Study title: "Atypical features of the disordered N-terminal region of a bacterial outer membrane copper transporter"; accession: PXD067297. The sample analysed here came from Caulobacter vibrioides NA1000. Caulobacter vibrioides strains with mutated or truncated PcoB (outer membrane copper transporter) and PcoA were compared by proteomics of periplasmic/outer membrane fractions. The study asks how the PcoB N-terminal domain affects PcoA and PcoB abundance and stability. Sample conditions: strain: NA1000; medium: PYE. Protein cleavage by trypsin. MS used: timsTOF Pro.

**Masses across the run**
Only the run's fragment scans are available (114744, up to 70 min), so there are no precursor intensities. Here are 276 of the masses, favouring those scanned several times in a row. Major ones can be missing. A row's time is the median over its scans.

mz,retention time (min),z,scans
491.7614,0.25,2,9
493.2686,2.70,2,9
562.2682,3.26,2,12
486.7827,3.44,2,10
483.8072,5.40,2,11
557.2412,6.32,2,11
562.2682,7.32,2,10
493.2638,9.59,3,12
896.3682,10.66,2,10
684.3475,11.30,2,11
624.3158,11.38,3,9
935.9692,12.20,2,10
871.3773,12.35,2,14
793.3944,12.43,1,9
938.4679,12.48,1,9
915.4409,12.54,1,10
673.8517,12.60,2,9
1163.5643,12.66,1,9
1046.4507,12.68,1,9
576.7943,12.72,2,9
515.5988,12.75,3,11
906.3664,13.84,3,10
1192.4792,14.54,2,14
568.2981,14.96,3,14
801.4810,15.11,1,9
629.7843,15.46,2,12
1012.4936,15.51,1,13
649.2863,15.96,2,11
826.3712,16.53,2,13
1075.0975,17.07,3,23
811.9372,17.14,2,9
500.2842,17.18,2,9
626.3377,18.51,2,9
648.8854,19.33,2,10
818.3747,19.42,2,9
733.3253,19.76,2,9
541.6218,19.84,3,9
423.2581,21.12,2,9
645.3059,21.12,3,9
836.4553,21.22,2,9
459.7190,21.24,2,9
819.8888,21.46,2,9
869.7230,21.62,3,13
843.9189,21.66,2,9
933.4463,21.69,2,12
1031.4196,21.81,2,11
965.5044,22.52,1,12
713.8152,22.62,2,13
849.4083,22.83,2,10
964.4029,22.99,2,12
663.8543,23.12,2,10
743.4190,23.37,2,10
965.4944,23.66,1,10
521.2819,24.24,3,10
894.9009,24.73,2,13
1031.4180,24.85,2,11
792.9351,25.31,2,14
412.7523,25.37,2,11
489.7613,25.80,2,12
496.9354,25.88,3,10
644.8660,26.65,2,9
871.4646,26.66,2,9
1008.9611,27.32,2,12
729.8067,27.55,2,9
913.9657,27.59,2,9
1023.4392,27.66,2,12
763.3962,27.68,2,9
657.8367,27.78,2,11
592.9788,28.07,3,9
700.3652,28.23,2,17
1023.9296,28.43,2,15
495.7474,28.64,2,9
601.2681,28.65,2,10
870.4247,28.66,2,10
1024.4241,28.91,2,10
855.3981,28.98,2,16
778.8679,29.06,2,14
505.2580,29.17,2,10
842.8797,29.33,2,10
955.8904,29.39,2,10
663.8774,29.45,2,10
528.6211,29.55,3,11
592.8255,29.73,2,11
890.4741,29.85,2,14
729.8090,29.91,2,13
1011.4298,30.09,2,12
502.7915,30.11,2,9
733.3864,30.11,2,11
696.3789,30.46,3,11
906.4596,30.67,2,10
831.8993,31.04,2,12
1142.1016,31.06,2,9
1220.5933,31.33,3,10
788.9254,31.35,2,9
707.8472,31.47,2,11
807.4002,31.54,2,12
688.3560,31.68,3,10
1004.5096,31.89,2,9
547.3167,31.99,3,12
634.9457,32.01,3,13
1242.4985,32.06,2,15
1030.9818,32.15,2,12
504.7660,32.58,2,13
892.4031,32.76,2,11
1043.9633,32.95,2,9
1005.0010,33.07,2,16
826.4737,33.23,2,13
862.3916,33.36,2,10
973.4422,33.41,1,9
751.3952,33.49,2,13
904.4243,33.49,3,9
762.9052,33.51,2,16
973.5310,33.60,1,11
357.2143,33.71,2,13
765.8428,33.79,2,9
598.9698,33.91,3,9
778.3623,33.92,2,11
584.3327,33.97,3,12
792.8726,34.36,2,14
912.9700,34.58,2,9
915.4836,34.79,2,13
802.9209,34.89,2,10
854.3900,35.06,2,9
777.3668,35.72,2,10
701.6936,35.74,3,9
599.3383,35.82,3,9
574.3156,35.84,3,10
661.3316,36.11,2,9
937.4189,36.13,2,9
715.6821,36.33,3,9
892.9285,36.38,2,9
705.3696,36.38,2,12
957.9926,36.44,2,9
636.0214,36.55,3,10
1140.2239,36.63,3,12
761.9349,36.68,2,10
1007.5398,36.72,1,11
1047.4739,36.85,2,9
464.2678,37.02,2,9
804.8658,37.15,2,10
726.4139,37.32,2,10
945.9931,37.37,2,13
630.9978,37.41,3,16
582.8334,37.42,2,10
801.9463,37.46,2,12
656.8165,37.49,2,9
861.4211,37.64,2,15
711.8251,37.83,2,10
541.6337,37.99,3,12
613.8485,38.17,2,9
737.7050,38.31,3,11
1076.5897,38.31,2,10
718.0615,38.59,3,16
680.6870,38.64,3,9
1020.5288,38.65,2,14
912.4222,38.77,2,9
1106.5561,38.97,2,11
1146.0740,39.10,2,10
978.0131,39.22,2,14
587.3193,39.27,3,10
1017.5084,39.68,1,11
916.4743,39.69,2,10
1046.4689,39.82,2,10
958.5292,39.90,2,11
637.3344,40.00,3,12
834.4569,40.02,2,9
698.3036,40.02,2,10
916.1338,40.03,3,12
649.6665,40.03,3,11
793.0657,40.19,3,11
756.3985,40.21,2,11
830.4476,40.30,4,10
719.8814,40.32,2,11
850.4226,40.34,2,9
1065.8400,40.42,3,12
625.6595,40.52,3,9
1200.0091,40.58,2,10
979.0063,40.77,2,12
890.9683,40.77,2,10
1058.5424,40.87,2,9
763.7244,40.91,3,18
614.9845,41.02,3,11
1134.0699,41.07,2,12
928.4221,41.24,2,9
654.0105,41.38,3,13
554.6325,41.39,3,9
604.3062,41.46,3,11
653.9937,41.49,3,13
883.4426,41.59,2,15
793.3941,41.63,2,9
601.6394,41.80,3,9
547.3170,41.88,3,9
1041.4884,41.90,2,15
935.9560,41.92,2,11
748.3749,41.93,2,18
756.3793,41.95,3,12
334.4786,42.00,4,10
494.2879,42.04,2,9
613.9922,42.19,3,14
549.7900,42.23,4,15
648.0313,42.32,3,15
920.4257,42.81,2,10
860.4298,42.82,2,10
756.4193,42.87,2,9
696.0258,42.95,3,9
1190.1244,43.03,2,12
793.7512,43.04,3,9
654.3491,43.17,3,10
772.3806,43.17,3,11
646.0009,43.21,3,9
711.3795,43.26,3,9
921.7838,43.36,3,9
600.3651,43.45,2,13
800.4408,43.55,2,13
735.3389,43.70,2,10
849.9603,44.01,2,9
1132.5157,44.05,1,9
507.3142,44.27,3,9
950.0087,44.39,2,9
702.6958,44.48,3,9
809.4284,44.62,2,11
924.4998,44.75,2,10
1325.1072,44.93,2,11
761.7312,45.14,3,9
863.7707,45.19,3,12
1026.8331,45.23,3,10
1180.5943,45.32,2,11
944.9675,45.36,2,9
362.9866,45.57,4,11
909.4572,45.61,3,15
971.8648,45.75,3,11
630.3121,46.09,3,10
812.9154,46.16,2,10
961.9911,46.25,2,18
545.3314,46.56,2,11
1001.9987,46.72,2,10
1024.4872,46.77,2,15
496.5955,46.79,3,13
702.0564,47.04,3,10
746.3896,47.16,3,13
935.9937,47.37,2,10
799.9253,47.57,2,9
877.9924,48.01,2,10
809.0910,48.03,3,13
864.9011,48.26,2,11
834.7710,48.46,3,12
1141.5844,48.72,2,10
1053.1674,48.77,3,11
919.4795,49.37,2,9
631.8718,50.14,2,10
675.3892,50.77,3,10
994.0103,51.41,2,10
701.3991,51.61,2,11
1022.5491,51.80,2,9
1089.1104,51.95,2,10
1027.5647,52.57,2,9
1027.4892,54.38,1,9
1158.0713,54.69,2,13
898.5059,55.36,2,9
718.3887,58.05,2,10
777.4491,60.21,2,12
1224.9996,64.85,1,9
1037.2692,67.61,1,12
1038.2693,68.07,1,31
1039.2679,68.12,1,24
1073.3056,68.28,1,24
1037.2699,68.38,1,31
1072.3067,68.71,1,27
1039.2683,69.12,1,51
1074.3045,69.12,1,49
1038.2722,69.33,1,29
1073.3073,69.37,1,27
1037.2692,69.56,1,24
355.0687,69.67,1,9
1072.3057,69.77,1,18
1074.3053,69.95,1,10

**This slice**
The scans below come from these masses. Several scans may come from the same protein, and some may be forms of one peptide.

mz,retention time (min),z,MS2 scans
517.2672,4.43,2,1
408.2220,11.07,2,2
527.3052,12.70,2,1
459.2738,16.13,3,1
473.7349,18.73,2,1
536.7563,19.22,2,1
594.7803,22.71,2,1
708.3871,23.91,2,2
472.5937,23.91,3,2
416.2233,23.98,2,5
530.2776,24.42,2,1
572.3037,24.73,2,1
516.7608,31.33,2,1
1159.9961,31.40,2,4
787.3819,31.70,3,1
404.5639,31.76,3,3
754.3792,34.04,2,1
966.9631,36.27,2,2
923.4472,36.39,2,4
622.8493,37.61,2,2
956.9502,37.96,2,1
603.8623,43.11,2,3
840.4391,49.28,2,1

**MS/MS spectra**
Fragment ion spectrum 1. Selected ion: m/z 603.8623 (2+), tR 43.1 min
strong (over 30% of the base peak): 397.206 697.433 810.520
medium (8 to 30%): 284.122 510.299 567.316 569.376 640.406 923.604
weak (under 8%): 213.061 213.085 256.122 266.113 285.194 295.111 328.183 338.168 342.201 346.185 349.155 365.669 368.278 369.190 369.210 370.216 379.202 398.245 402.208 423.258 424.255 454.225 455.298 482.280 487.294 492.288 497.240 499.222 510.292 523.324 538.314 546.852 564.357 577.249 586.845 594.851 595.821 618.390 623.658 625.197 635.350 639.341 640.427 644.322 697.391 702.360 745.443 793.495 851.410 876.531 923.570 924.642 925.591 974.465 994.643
Match: DPAIIGAPALIR
How sure: 99%
Other contenders: n/a
Source protein: Ferrochelatase (hemH, B8GW40)
Peak annotations:
b2 213.09
b3-H2O 266.11
b3 284.12
b4-H2O 379.20
b4 397.21
y4-NH3 455.30
b5-H2O 492.29
b5 510.29
internal PAIIGA 523.32
b6 567.32
y5 569.38
prec-H2O++ 594.85
y6 640.41
y7 697.43
y8-NH3 793.50
y8 810.52
y9 923.60
y10 994.64

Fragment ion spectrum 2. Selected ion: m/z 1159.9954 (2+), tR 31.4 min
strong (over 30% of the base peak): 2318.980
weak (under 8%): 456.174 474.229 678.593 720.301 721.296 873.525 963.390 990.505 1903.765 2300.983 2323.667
Match: EPNDPNAMTVSTVDADGMPDSR
How sure: 60%
Other contenders: n/a
Source protein: Pyridoxine/pyridoxamine 5'-phosphate oxidase (pdxH, B8H292), if the peptide is right
Peak annotations:
b4 456.17
y4 474.23
b7-H2O 720.30
y9 963.39
prec 2318.98

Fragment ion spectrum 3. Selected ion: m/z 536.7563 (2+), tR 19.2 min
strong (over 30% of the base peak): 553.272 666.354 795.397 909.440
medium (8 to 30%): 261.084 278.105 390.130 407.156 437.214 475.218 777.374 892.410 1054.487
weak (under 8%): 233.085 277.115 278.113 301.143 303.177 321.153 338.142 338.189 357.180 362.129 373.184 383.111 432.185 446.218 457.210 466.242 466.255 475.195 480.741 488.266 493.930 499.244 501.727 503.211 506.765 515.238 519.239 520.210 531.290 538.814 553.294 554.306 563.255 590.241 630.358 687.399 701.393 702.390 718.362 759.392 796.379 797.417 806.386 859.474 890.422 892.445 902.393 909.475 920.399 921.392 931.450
Match: YNELSQYR
How sure: 99%
Other contenders: n/a
Source protein: Type I restriction-modification system specificity subunit (CCNA_00657, A0A0H3C7H7)
Peak annotations:
b2-NH3 261.08
b2 278.11
y2-NH3 321.15
b3-NH3 390.13
b3 407.16
y7-H2O++ 446.22
y3 466.24
b4-NH3 503.21
y4 553.27
b5-NH3 590.24
y5 666.35
y6 795.40
y7-NH3 892.41
y7 909.44

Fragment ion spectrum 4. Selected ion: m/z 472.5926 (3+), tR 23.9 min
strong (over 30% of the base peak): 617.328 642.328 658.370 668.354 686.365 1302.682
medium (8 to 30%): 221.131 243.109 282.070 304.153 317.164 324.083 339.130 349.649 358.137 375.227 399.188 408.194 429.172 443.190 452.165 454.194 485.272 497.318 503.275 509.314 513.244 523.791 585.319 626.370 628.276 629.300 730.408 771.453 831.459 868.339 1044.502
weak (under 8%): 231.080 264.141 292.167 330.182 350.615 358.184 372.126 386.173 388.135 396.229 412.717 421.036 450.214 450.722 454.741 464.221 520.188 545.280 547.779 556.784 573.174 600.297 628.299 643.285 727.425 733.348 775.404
Match: LSRPMTINQDLK
How sure: 99%
Other contenders: n/a
Source protein: Type I restriction-modification system specificity subunit (CCNA_00657, A0A0H3C7H7)
Peak annotations:
internal NQ 243.11
internal NQD 358.14
y3 375.23
y4-H2O 485.27
y4 503.28
b5 585.32
y5-NH3 600.30
y5 617.33
a6 658.37
b6-H2O 668.35
b6 686.37
y6 730.41
y7 831.46
y11 1302.68

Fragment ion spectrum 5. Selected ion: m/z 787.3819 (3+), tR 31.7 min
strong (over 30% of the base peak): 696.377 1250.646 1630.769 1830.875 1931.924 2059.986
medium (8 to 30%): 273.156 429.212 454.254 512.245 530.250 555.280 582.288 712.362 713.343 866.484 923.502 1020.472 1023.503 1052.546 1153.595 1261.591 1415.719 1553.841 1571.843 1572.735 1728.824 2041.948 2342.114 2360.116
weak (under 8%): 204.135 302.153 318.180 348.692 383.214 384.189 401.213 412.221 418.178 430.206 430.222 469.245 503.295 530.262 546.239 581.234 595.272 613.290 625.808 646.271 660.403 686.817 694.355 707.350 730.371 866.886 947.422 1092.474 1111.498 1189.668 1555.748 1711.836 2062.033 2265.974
Match: GSGVQTTVGC[Carbamidomethyl]YPTEGGLIEAHAR
How sure: 99%
Other contenders: n/a
Source protein: Ferrochelatase (hemH, B8GW40)
Peak annotations:
y6++ 348.69
y3 383.21
a5 401.21
b5 429.21
y4 454.25
b6-H2O 512.25
b6 530.26
internal PTEGGL 555.28
b7-H2O 613.29
y6 696.38
b8-H2O 712.36
b8-NH3 713.34
b8 730.37
y8 866.48
y9 923.50
b10 947.42
y10 1052.55
b11-H2O 1092.47
y11 1153.60
y12 1250.65
y15 1630.77
y16-H2O 1711.84
y17 1830.88
y18 1931.92
y19 2059.99
prec 2360.12

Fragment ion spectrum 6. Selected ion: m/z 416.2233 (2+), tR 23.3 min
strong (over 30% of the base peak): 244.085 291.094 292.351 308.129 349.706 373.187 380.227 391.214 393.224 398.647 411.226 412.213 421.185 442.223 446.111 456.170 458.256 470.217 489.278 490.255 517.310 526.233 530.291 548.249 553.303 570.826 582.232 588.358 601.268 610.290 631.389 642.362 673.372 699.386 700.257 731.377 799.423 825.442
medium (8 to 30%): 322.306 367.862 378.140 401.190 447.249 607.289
Match: DQVVGWK
How sure: 55%
Other contenders: n/a
Source protein: Dienelactone hydrolase-related protein (CCNA_00085, A0A0H3C4G2), if the peptide is right
Peak annotations:
y3-NH3 373.19
b4 442.22
y4 489.28
y5 588.36
y6-NH3 699.39

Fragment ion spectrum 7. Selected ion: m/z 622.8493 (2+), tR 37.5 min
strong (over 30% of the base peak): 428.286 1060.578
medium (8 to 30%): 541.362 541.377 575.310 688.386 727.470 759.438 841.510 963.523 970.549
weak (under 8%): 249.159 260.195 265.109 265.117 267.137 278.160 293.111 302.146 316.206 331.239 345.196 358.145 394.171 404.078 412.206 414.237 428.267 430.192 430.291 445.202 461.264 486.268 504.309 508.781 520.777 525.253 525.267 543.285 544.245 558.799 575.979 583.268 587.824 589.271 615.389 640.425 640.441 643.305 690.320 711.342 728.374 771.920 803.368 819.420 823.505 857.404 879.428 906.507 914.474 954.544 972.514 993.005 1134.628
Match: ALPGFALNQSVK
How sure: 99%
Other contenders: n/a
Source protein: M28-family zinc peptidase (CCNA_02662, A0A0H3CB63)
Peak annotations:
internal PGF 302.15
y4 461.26
b5 486.27
y5 575.31
y6 688.39
y7 759.44
y8 906.51
y9 963.52
y10 1060.58

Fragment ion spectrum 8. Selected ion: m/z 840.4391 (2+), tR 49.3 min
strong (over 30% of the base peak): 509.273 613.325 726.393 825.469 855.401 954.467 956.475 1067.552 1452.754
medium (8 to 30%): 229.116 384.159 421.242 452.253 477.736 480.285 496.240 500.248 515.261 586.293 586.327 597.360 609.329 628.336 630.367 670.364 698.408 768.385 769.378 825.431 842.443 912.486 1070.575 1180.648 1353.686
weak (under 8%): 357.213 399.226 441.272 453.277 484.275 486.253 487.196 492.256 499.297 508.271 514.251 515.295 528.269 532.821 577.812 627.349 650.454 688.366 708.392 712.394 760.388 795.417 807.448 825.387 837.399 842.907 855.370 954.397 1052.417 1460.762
Match: VEVGDLLVSC[Carbamidomethyl]VGTFGK
How sure: 99%
Other contenders: n/a
Source protein: Type I restriction-modification system specificity subunit (CCNA_00657, A0A0H3C7H7)
Peak annotations:
b2 229.12
internal GDLL 399.23
internal DLLV 441.27
y4 452.25
y9++ 477.74
y5 509.27
b6 613.33
a7 698.41
b7-H2O 708.39
b7 726.39
y7 768.39
b8-H2O 807.45
b8 825.47
y8-H2O 837.40
y8 855.40
b9 912.49
y9 954.47
y10 1067.55
y11 1180.65

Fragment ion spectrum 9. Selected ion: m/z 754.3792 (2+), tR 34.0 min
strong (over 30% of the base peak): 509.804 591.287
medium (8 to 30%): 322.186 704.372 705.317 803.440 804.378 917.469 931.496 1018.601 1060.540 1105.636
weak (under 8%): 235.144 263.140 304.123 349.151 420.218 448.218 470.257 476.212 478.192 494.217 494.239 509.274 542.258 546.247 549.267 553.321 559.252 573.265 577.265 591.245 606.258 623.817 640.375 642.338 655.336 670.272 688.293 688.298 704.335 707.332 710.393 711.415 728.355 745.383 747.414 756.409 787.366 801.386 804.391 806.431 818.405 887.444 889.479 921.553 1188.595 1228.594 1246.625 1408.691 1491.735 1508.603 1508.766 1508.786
Match: VYGQEQVIPGDFR
How sure: 99%
Other contenders: n/a
Source protein: Type I restriction-modification system specificity subunit (CCNA_00657, A0A0H3C7H7)
Peak annotations:
a2 235.14
b2 263.14
y2 322.19
internal YGQ 349.15
b4 448.22
internal EQVI 470.26
internal YGQE 478.19
y4 494.24
a5 549.27
b5-H2O 559.25
b5 577.27
y5 591.29
b6-NH3 688.29
y6 704.37
b6 705.32
prec-H2O++ 745.38
b7-NH3 787.37
y7 803.44
b7 804.39
a8 889.48
b8 917.47
y8 931.50
y9 1060.54
y10 1188.60
y11-NH3 1228.59
y12 1408.69

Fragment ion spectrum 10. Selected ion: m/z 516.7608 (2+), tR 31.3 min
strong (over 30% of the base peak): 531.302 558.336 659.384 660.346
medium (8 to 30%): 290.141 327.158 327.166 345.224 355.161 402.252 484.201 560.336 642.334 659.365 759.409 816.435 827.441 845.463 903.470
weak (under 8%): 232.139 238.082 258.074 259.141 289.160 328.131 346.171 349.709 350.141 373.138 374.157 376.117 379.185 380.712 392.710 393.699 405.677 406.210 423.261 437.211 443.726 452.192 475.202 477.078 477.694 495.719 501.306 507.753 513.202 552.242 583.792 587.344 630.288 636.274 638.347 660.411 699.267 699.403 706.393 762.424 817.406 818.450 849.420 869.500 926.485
Match: ESGVEWLGR
How sure: 99%
Other contenders: n/a
Source protein: Type I restriction-modification system specificity subunit (CCNA_00657, A0A0H3C7H7)
Peak annotations:
y2 232.14
y3 345.22
b4-H2O 355.16
y8-NH3++ 443.73
b5-H2O 484.20
prec-H2O++ 507.75
y4 531.30
y5-H2O 642.33
y5 660.35
y6 759.41
y7 816.44
y8 903.47
Another precursor seems to contribute: DAWTGVINR (2+, m/z 516.27): y2 289.16, y5 558.34, b6 630.29, y6 659.38, y7 845.46

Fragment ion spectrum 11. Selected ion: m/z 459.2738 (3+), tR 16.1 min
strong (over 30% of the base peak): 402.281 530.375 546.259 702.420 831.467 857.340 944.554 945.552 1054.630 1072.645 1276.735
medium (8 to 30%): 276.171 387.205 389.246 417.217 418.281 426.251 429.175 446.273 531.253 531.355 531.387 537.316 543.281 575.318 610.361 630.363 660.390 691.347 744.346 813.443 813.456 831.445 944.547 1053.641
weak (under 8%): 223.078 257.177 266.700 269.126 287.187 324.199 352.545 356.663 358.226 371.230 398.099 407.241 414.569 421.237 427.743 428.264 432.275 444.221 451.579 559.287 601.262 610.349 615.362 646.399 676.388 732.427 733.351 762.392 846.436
Match: not identified

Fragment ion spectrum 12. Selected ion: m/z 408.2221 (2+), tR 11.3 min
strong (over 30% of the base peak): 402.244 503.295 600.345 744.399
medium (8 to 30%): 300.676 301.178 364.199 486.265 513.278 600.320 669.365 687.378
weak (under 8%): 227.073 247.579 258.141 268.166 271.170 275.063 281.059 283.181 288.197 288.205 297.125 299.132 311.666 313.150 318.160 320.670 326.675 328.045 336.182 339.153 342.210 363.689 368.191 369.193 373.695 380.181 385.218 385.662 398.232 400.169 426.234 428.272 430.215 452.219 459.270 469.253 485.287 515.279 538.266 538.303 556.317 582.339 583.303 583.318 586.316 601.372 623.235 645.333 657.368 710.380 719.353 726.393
Match: AGSPTNIR
How sure: 99%
Other contenders: n/a
Source protein: Ferrochelatase (hemH, B8GW40)
Peak annotations:
y2 288.21
y5++ 300.68
b4 313.15
y3-NH3 385.22
y3 402.24
internal PTNI 426.23
y4-H2O 485.29
y4-NH3 486.27
y4 503.30
y5-H2O 582.34
y5-NH3 583.32
y5 600.35
y6-H2O 669.37
y6 687.38
y7-H2O 726.39
y7 744.40

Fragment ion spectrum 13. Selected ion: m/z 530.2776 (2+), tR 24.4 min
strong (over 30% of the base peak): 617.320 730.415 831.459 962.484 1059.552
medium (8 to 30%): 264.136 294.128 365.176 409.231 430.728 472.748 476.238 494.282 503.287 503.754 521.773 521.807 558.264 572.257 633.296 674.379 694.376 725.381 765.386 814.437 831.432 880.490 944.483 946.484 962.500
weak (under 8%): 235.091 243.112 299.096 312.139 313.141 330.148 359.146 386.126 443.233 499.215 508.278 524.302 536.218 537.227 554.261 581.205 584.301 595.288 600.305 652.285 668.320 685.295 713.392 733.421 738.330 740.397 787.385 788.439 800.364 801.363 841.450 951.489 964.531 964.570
Relative to scan 4, the neutral mass is about 356.22 Da lighter. Shared peaks include scan 4's y4, y5, y6 and y7. Moved by the same mass: that scan's b6 to 330.15 (b3 here).
Match: PMTINQDLK
How sure: 99%
Other contenders: n/a
Source protein: Type I restriction-modification system specificity subunit (CCNA_00657, A0A0H3C7H7)
Peak annotations:
b3-H2O 312.14
b3 330.15
b4 443.23
y8-H2O++ 472.75
y4 503.29
prec-NH3++ 521.77
y5-NH3 600.31
y5 617.32
b6-NH3 668.32
y6-NH3 713.39
y6 730.42
b7 800.36
y7-NH3 814.44
y7 831.46
y8-H2O 944.48
y8 962.50
prec 1059.55

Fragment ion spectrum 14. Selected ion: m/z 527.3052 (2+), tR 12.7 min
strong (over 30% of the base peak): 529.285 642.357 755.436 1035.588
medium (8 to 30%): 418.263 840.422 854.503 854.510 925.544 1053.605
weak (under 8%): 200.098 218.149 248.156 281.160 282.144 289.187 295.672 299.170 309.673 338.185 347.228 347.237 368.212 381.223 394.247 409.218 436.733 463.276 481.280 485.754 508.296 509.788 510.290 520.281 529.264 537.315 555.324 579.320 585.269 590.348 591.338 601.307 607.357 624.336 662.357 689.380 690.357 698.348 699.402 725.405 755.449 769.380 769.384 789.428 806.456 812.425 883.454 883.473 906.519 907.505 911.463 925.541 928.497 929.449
Match: QAVISHAVTK
How sure: 99%
Other contenders: n/a
Source protein: Type I restriction-modification system specificity subunit (CCNA_00657, A0A0H3C7H7)
Peak annotations:
y2 248.16
b3-H2O 281.16
b3-NH3 282.14
b3 299.17
b6-H2O++ 309.67
y3 347.23
b4-H2O 394.25
internal ISHA 409.22
y4 418.26
y9++ 463.28
b5-H2O 481.28
y5-H2O 537.32
y5 555.32
y6-H2O 624.34
y6 642.36
b7-H2O 689.38
b7-NH3 690.36
y7 755.44
b8-NH3 789.43
b8 806.46
y8 854.51
b9 907.51
y9 925.54
prec 1053.61

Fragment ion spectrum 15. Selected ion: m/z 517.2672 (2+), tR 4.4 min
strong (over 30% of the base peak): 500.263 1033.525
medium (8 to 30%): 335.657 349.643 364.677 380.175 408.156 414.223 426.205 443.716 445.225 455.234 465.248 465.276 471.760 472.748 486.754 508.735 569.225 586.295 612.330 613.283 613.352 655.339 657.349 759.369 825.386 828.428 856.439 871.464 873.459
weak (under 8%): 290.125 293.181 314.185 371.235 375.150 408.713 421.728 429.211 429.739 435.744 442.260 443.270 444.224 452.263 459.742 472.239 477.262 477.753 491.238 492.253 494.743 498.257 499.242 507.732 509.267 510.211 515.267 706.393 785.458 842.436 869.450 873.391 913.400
Match: no peptide assigned

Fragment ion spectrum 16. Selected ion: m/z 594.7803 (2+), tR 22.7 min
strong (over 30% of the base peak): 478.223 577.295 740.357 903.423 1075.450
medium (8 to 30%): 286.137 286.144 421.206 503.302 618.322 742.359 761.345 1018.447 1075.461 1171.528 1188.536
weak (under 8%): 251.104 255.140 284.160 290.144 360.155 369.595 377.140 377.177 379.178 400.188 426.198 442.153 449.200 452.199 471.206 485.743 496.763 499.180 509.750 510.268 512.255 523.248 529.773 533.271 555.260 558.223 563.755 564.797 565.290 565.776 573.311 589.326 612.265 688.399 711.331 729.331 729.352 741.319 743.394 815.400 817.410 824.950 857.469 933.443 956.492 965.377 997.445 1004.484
Match: IGDYYVTSDR
How sure: 99%
Other contenders: n/a
Source protein: Type I restriction-modification system specificity subunit (CCNA_00657, A0A0H3C7H7)
Peak annotations:
b3 286.14
y2 290.14
y3-NH3 360.16
y3 377.18
a4 421.21
internal YYV 426.20
b4 449.20
y4 478.22
internal GDYY 499.18
y5 577.30
b5 612.27
b6 711.33
y6 740.36
y7 903.42
y8 1018.45
y9 1075.46

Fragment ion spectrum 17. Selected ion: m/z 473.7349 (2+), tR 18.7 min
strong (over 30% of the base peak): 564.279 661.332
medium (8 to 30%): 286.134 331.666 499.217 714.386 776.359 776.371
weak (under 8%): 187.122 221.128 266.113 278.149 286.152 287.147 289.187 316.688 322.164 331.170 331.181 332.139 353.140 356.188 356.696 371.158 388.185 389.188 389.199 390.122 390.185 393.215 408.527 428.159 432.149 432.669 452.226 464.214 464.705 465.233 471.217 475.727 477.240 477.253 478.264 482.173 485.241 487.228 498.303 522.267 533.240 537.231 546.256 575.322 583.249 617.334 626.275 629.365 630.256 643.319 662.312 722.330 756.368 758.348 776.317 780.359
Match: GLDPSAQMK
How sure: 99%
Other contenders: n/a
Source protein: Type I restriction-modification system specificity subunit (CCNA_00657, A0A0H3C7H7)
Peak annotations:
y2 278.15
y6-H2O++ 322.16
y6++ 331.17
internal DPSA 371.16
y3-NH3 389.19
y4 477.25
y5 564.28
y6-H2O 643.32
y6 661.33
y7-H2O 758.35
y7 776.36

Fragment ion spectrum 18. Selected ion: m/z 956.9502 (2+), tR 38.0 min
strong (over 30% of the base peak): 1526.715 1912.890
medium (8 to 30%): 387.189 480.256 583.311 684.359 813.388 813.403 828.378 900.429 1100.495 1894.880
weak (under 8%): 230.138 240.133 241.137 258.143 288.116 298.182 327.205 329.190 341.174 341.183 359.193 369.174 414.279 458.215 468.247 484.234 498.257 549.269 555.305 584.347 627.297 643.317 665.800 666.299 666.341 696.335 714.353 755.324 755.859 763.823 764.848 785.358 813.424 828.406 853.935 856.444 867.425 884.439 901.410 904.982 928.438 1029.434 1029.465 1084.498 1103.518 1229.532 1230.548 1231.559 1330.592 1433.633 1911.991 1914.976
Match: GTVEPVTEAEADAYFASR
How sure: 99%
Other contenders: n/a
Source protein: Pyridoxine/pyridoxamine 5'-phosphate oxidase (pdxH, B8H292)
Peak annotations:
b3-H2O 240.13
b3 258.14
a4 359.19
b4-H2O 369.17
b4 387.19
y4 480.26
b5 484.23
internal PVTEA 498.26
b6 583.31
internal PVTEAE 627.30
y5 643.32
y12++ 665.80
y12++ M+1 666.30
b7-H2O 666.34
b7 684.36
y6-H2O 696.34
y6 714.35
b8 813.40
y15++ 828.38
a9 856.44
b9 884.44
y8 900.43
y17++ 928.44
y9 1029.47
b11 1084.50
y10 1100.50
y11 1229.53
y12 1330.59
b14 1433.63
y14 1526.72
prec 1912.89

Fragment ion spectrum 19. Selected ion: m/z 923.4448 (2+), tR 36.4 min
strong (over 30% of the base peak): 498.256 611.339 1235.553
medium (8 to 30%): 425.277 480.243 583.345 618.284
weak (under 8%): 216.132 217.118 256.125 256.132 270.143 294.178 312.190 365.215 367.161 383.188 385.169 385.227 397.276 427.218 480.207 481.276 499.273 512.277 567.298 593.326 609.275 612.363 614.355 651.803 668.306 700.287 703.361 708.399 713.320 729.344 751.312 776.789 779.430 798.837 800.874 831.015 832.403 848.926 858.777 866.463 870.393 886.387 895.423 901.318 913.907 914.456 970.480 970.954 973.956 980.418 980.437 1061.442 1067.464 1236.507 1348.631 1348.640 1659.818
Match: ADPTLIPASPSEDDYVR
How sure: 90%
Other contenders: n/a
Source protein: Pyridoxine/pyridoxamine 5'-phosphate oxidase (pdxH, B8H292)
Peak annotations:
a3 256.13
internal PTL-H2O 294.18
internal PTL 312.19
b4-H2O 367.16
b4 385.17
internal PTLI 425.28
internal DPTL 427.22
b5-H2O 480.24
b5 498.26
a6 583.35
b6-H2O 593.33
y11-H2O++ 609.28
b6 611.34
y11++ 618.28
b7 708.40
b8 779.43
b9 866.46
y8 980.44
y9 1067.46
y11 1235.55
y12 1348.64
y15 1659.82

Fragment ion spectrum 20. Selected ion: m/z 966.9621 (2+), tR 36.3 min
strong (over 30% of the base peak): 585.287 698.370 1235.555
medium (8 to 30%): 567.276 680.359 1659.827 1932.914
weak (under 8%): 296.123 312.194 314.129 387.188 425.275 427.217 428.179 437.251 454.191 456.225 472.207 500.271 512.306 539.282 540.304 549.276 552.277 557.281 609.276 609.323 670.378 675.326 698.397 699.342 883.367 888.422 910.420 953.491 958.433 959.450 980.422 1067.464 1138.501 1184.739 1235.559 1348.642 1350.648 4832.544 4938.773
Relative to scan 19, this peptide measures about 87.03 Da heavier. The peaks in common include that scan's y8, y9, y11, y12 and y15. Shifted by that mass: scan 19's b4 to 472.21 (b5 here), b5 to 585.29 (b6 here), b6 to 698.37 (b7 here), b9 to 953.49 (b10 here).
Match: SADPTLIPASPSEDDYVR
How sure: 99%
Other contenders: n/a
Source protein: Pyridoxine/pyridoxamine 5'-phosphate oxidase (pdxH, B8H292)
Peak annotations:
internal PTL 312.19
internal PTLI 425.28
internal DPTL 427.22
y3 437.25
b5-H2O 454.19
b5 472.21
y4 552.28
b6-H2O 567.28
b6 585.29
y11-H2O++ 609.28
a7 670.38
b7-H2O 680.36
b7 698.37
y7 883.37
b10 953.49
y8 980.42
y9 1067.46
y10 1138.50
y11 1235.56
y12 1348.64
y15 1659.83
prec 1932.91

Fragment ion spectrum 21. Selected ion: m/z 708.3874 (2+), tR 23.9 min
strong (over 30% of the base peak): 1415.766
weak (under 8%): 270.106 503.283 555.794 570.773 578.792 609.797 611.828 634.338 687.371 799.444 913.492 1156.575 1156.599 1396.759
Compared with scan 13, this peptide measures about 356.22 Da heavier. Shared peaks include scan 13's y4. Shifted by that mass: scan 13's b4 to 799.44 (b7 here), b7 to 1156.58 (b10 here).
Match: LSRPMTINQDLK
How sure: 90%
Other contenders: n/a
Source protein: Type I restriction-modification system specificity subunit (CCNA_00657, A0A0H3C7H7)
Peak annotations:
y4 503.28
b10++ 578.79
b7 799.44
b8 913.49
b10 1156.58
prec 1415.77

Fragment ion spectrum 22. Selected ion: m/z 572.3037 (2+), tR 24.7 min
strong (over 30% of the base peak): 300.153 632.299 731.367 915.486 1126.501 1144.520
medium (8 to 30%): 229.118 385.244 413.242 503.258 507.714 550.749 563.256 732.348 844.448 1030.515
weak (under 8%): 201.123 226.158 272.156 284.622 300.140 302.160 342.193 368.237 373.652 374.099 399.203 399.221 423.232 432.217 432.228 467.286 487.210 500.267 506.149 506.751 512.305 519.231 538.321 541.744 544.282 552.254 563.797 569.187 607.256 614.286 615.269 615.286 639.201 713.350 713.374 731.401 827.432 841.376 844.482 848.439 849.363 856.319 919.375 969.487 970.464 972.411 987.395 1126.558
Match: IDALVEAQER
How sure: 99%
Other contenders: n/a
Source protein: Type I restriction-modification system specificity subunit (CCNA_00657, A0A0H3C7H7)
Peak annotations:
a2 201.12
b2 229.12
a3 272.16
b3 300.15
a4 385.24
internal DALV 399.22
b4 413.24
y3 432.22
y4 503.26
y9-H2O++ 506.75
b5 512.31
y5-H2O 614.29
y5-NH3 615.27
y5 632.30
y6-H2O 713.35
y6 731.37
y7-NH3 827.43
y7 844.45
y8 915.49
b9 969.49
y9 1030.52

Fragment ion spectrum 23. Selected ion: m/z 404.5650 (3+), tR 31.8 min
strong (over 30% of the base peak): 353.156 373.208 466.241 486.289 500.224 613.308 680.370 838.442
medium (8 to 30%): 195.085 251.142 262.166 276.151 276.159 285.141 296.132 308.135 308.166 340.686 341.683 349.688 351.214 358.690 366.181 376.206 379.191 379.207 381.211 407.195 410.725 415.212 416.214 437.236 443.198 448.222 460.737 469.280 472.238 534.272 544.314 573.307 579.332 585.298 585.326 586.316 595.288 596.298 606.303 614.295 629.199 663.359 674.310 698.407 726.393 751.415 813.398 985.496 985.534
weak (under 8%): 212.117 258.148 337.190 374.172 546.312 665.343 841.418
Match: LLFSAHGLPEK
How sure: 99%
Other contenders: n/a
Source protein: Ferrochelatase (hemH, B8GW40)
Peak annotations:
y2-H2O 258.15
y2 276.16
internal SAH 296.13
y6++ 340.69
internal SAHG 353.16
y3 373.21
y7++ 376.21
internal AHGL 379.21
y8-H2O++ 410.73
y4 486.29
y6 680.37
b7 726.39
y7 751.42
y8 838.44
y9 985.50

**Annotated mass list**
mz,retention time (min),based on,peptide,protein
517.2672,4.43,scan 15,unassigned,-
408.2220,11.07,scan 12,AGSPTNIR,hemH
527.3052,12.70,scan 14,QAVISHAVTK,Type I restriction-modification system specificity subunit (A0A0H3C7H7)
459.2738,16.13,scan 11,unassigned,-
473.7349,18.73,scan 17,GLDPSAQMK,Type I restriction-modification system specificity subunit (A0A0H3C7H7)
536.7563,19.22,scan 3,YNELSQYR,Type I restriction-modification system specificity subunit (A0A0H3C7H7)
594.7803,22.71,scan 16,IGDYYVTSDR,Type I restriction-modification system specificity subunit (A0A0H3C7H7)
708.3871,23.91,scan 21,LSRPMTINQDLK,Type I restriction-modification system specificity subunit (A0A0H3C7H7)
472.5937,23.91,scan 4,LSRPMTINQDLK,Type I restriction-modification system specificity subunit (A0A0H3C7H7)
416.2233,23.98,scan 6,DQVVGWK (uncertain),"Dienelactone hydrolase-related protein (A0A0H3C4G2), if the peptide is right"
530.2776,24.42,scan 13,PMTINQDLK,Type I restriction-modification system specificity subunit (A0A0H3C7H7)
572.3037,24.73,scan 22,IDALVEAQER,Type I restriction-modification system specificity subunit (A0A0H3C7H7)
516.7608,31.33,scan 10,ESGVEWLGR,Type I restriction-modification system specificity subunit (A0A0H3C7H7)
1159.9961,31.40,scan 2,EPNDPNAMTVSTVDADGMPDSR (uncertain),"pdxH, if the peptide is right"
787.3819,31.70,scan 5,GSGVQTTVGC[Carbamidomethyl]YPTEGGLIEAHAR,hemH
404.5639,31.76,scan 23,LLFSAHGLPEK,hemH
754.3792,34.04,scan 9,VYGQEQVIPGDFR,Type I restriction-modification system specificity subunit (A0A0H3C7H7)
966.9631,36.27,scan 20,SADPTLIPASPSEDDYVR,pdxH
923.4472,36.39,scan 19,ADPTLIPASPSEDDYVR,pdxH
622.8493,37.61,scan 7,ALPGFALNQSVK,M28-family zinc peptidase (A0A0H3CB63)
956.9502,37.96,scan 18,GTVEPVTEAEADAYFASR,pdxH
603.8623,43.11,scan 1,DPAIIGAPALIR,hemH
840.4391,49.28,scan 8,VEVGDLLVSC[Carbamidomethyl]VGTFGK,Type I restriction-modification system specificity subunit (A0A0H3C7H7)

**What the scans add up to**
- Scans 1, 5, 12 and 23: 4 peptides of Ferrochelatase (hemH, B8GW40). These scans cover residues 31-42, 149-171 and 180-198 of its 347 residues.
- Scans 3, 4, 8, 9, 10, 13, 14, 16, 17, 21 and 22: 10 peptides of Type I restriction-modification system specificity subunit (CCNA_00657, A0A0H3C7H7). These scans cover residues 11-19, 109-120, 190-199, 209-227 and 274-320 of its 450 residues.
- Scans 18, 19 and 20: 3 peptides of Pyridoxine/pyridoxamine 5'-phosphate oxidase (pdxH, B8H292). These scans cover residues 2-19 and 120-137 of its 222 residues. Scan 2 may belong here too.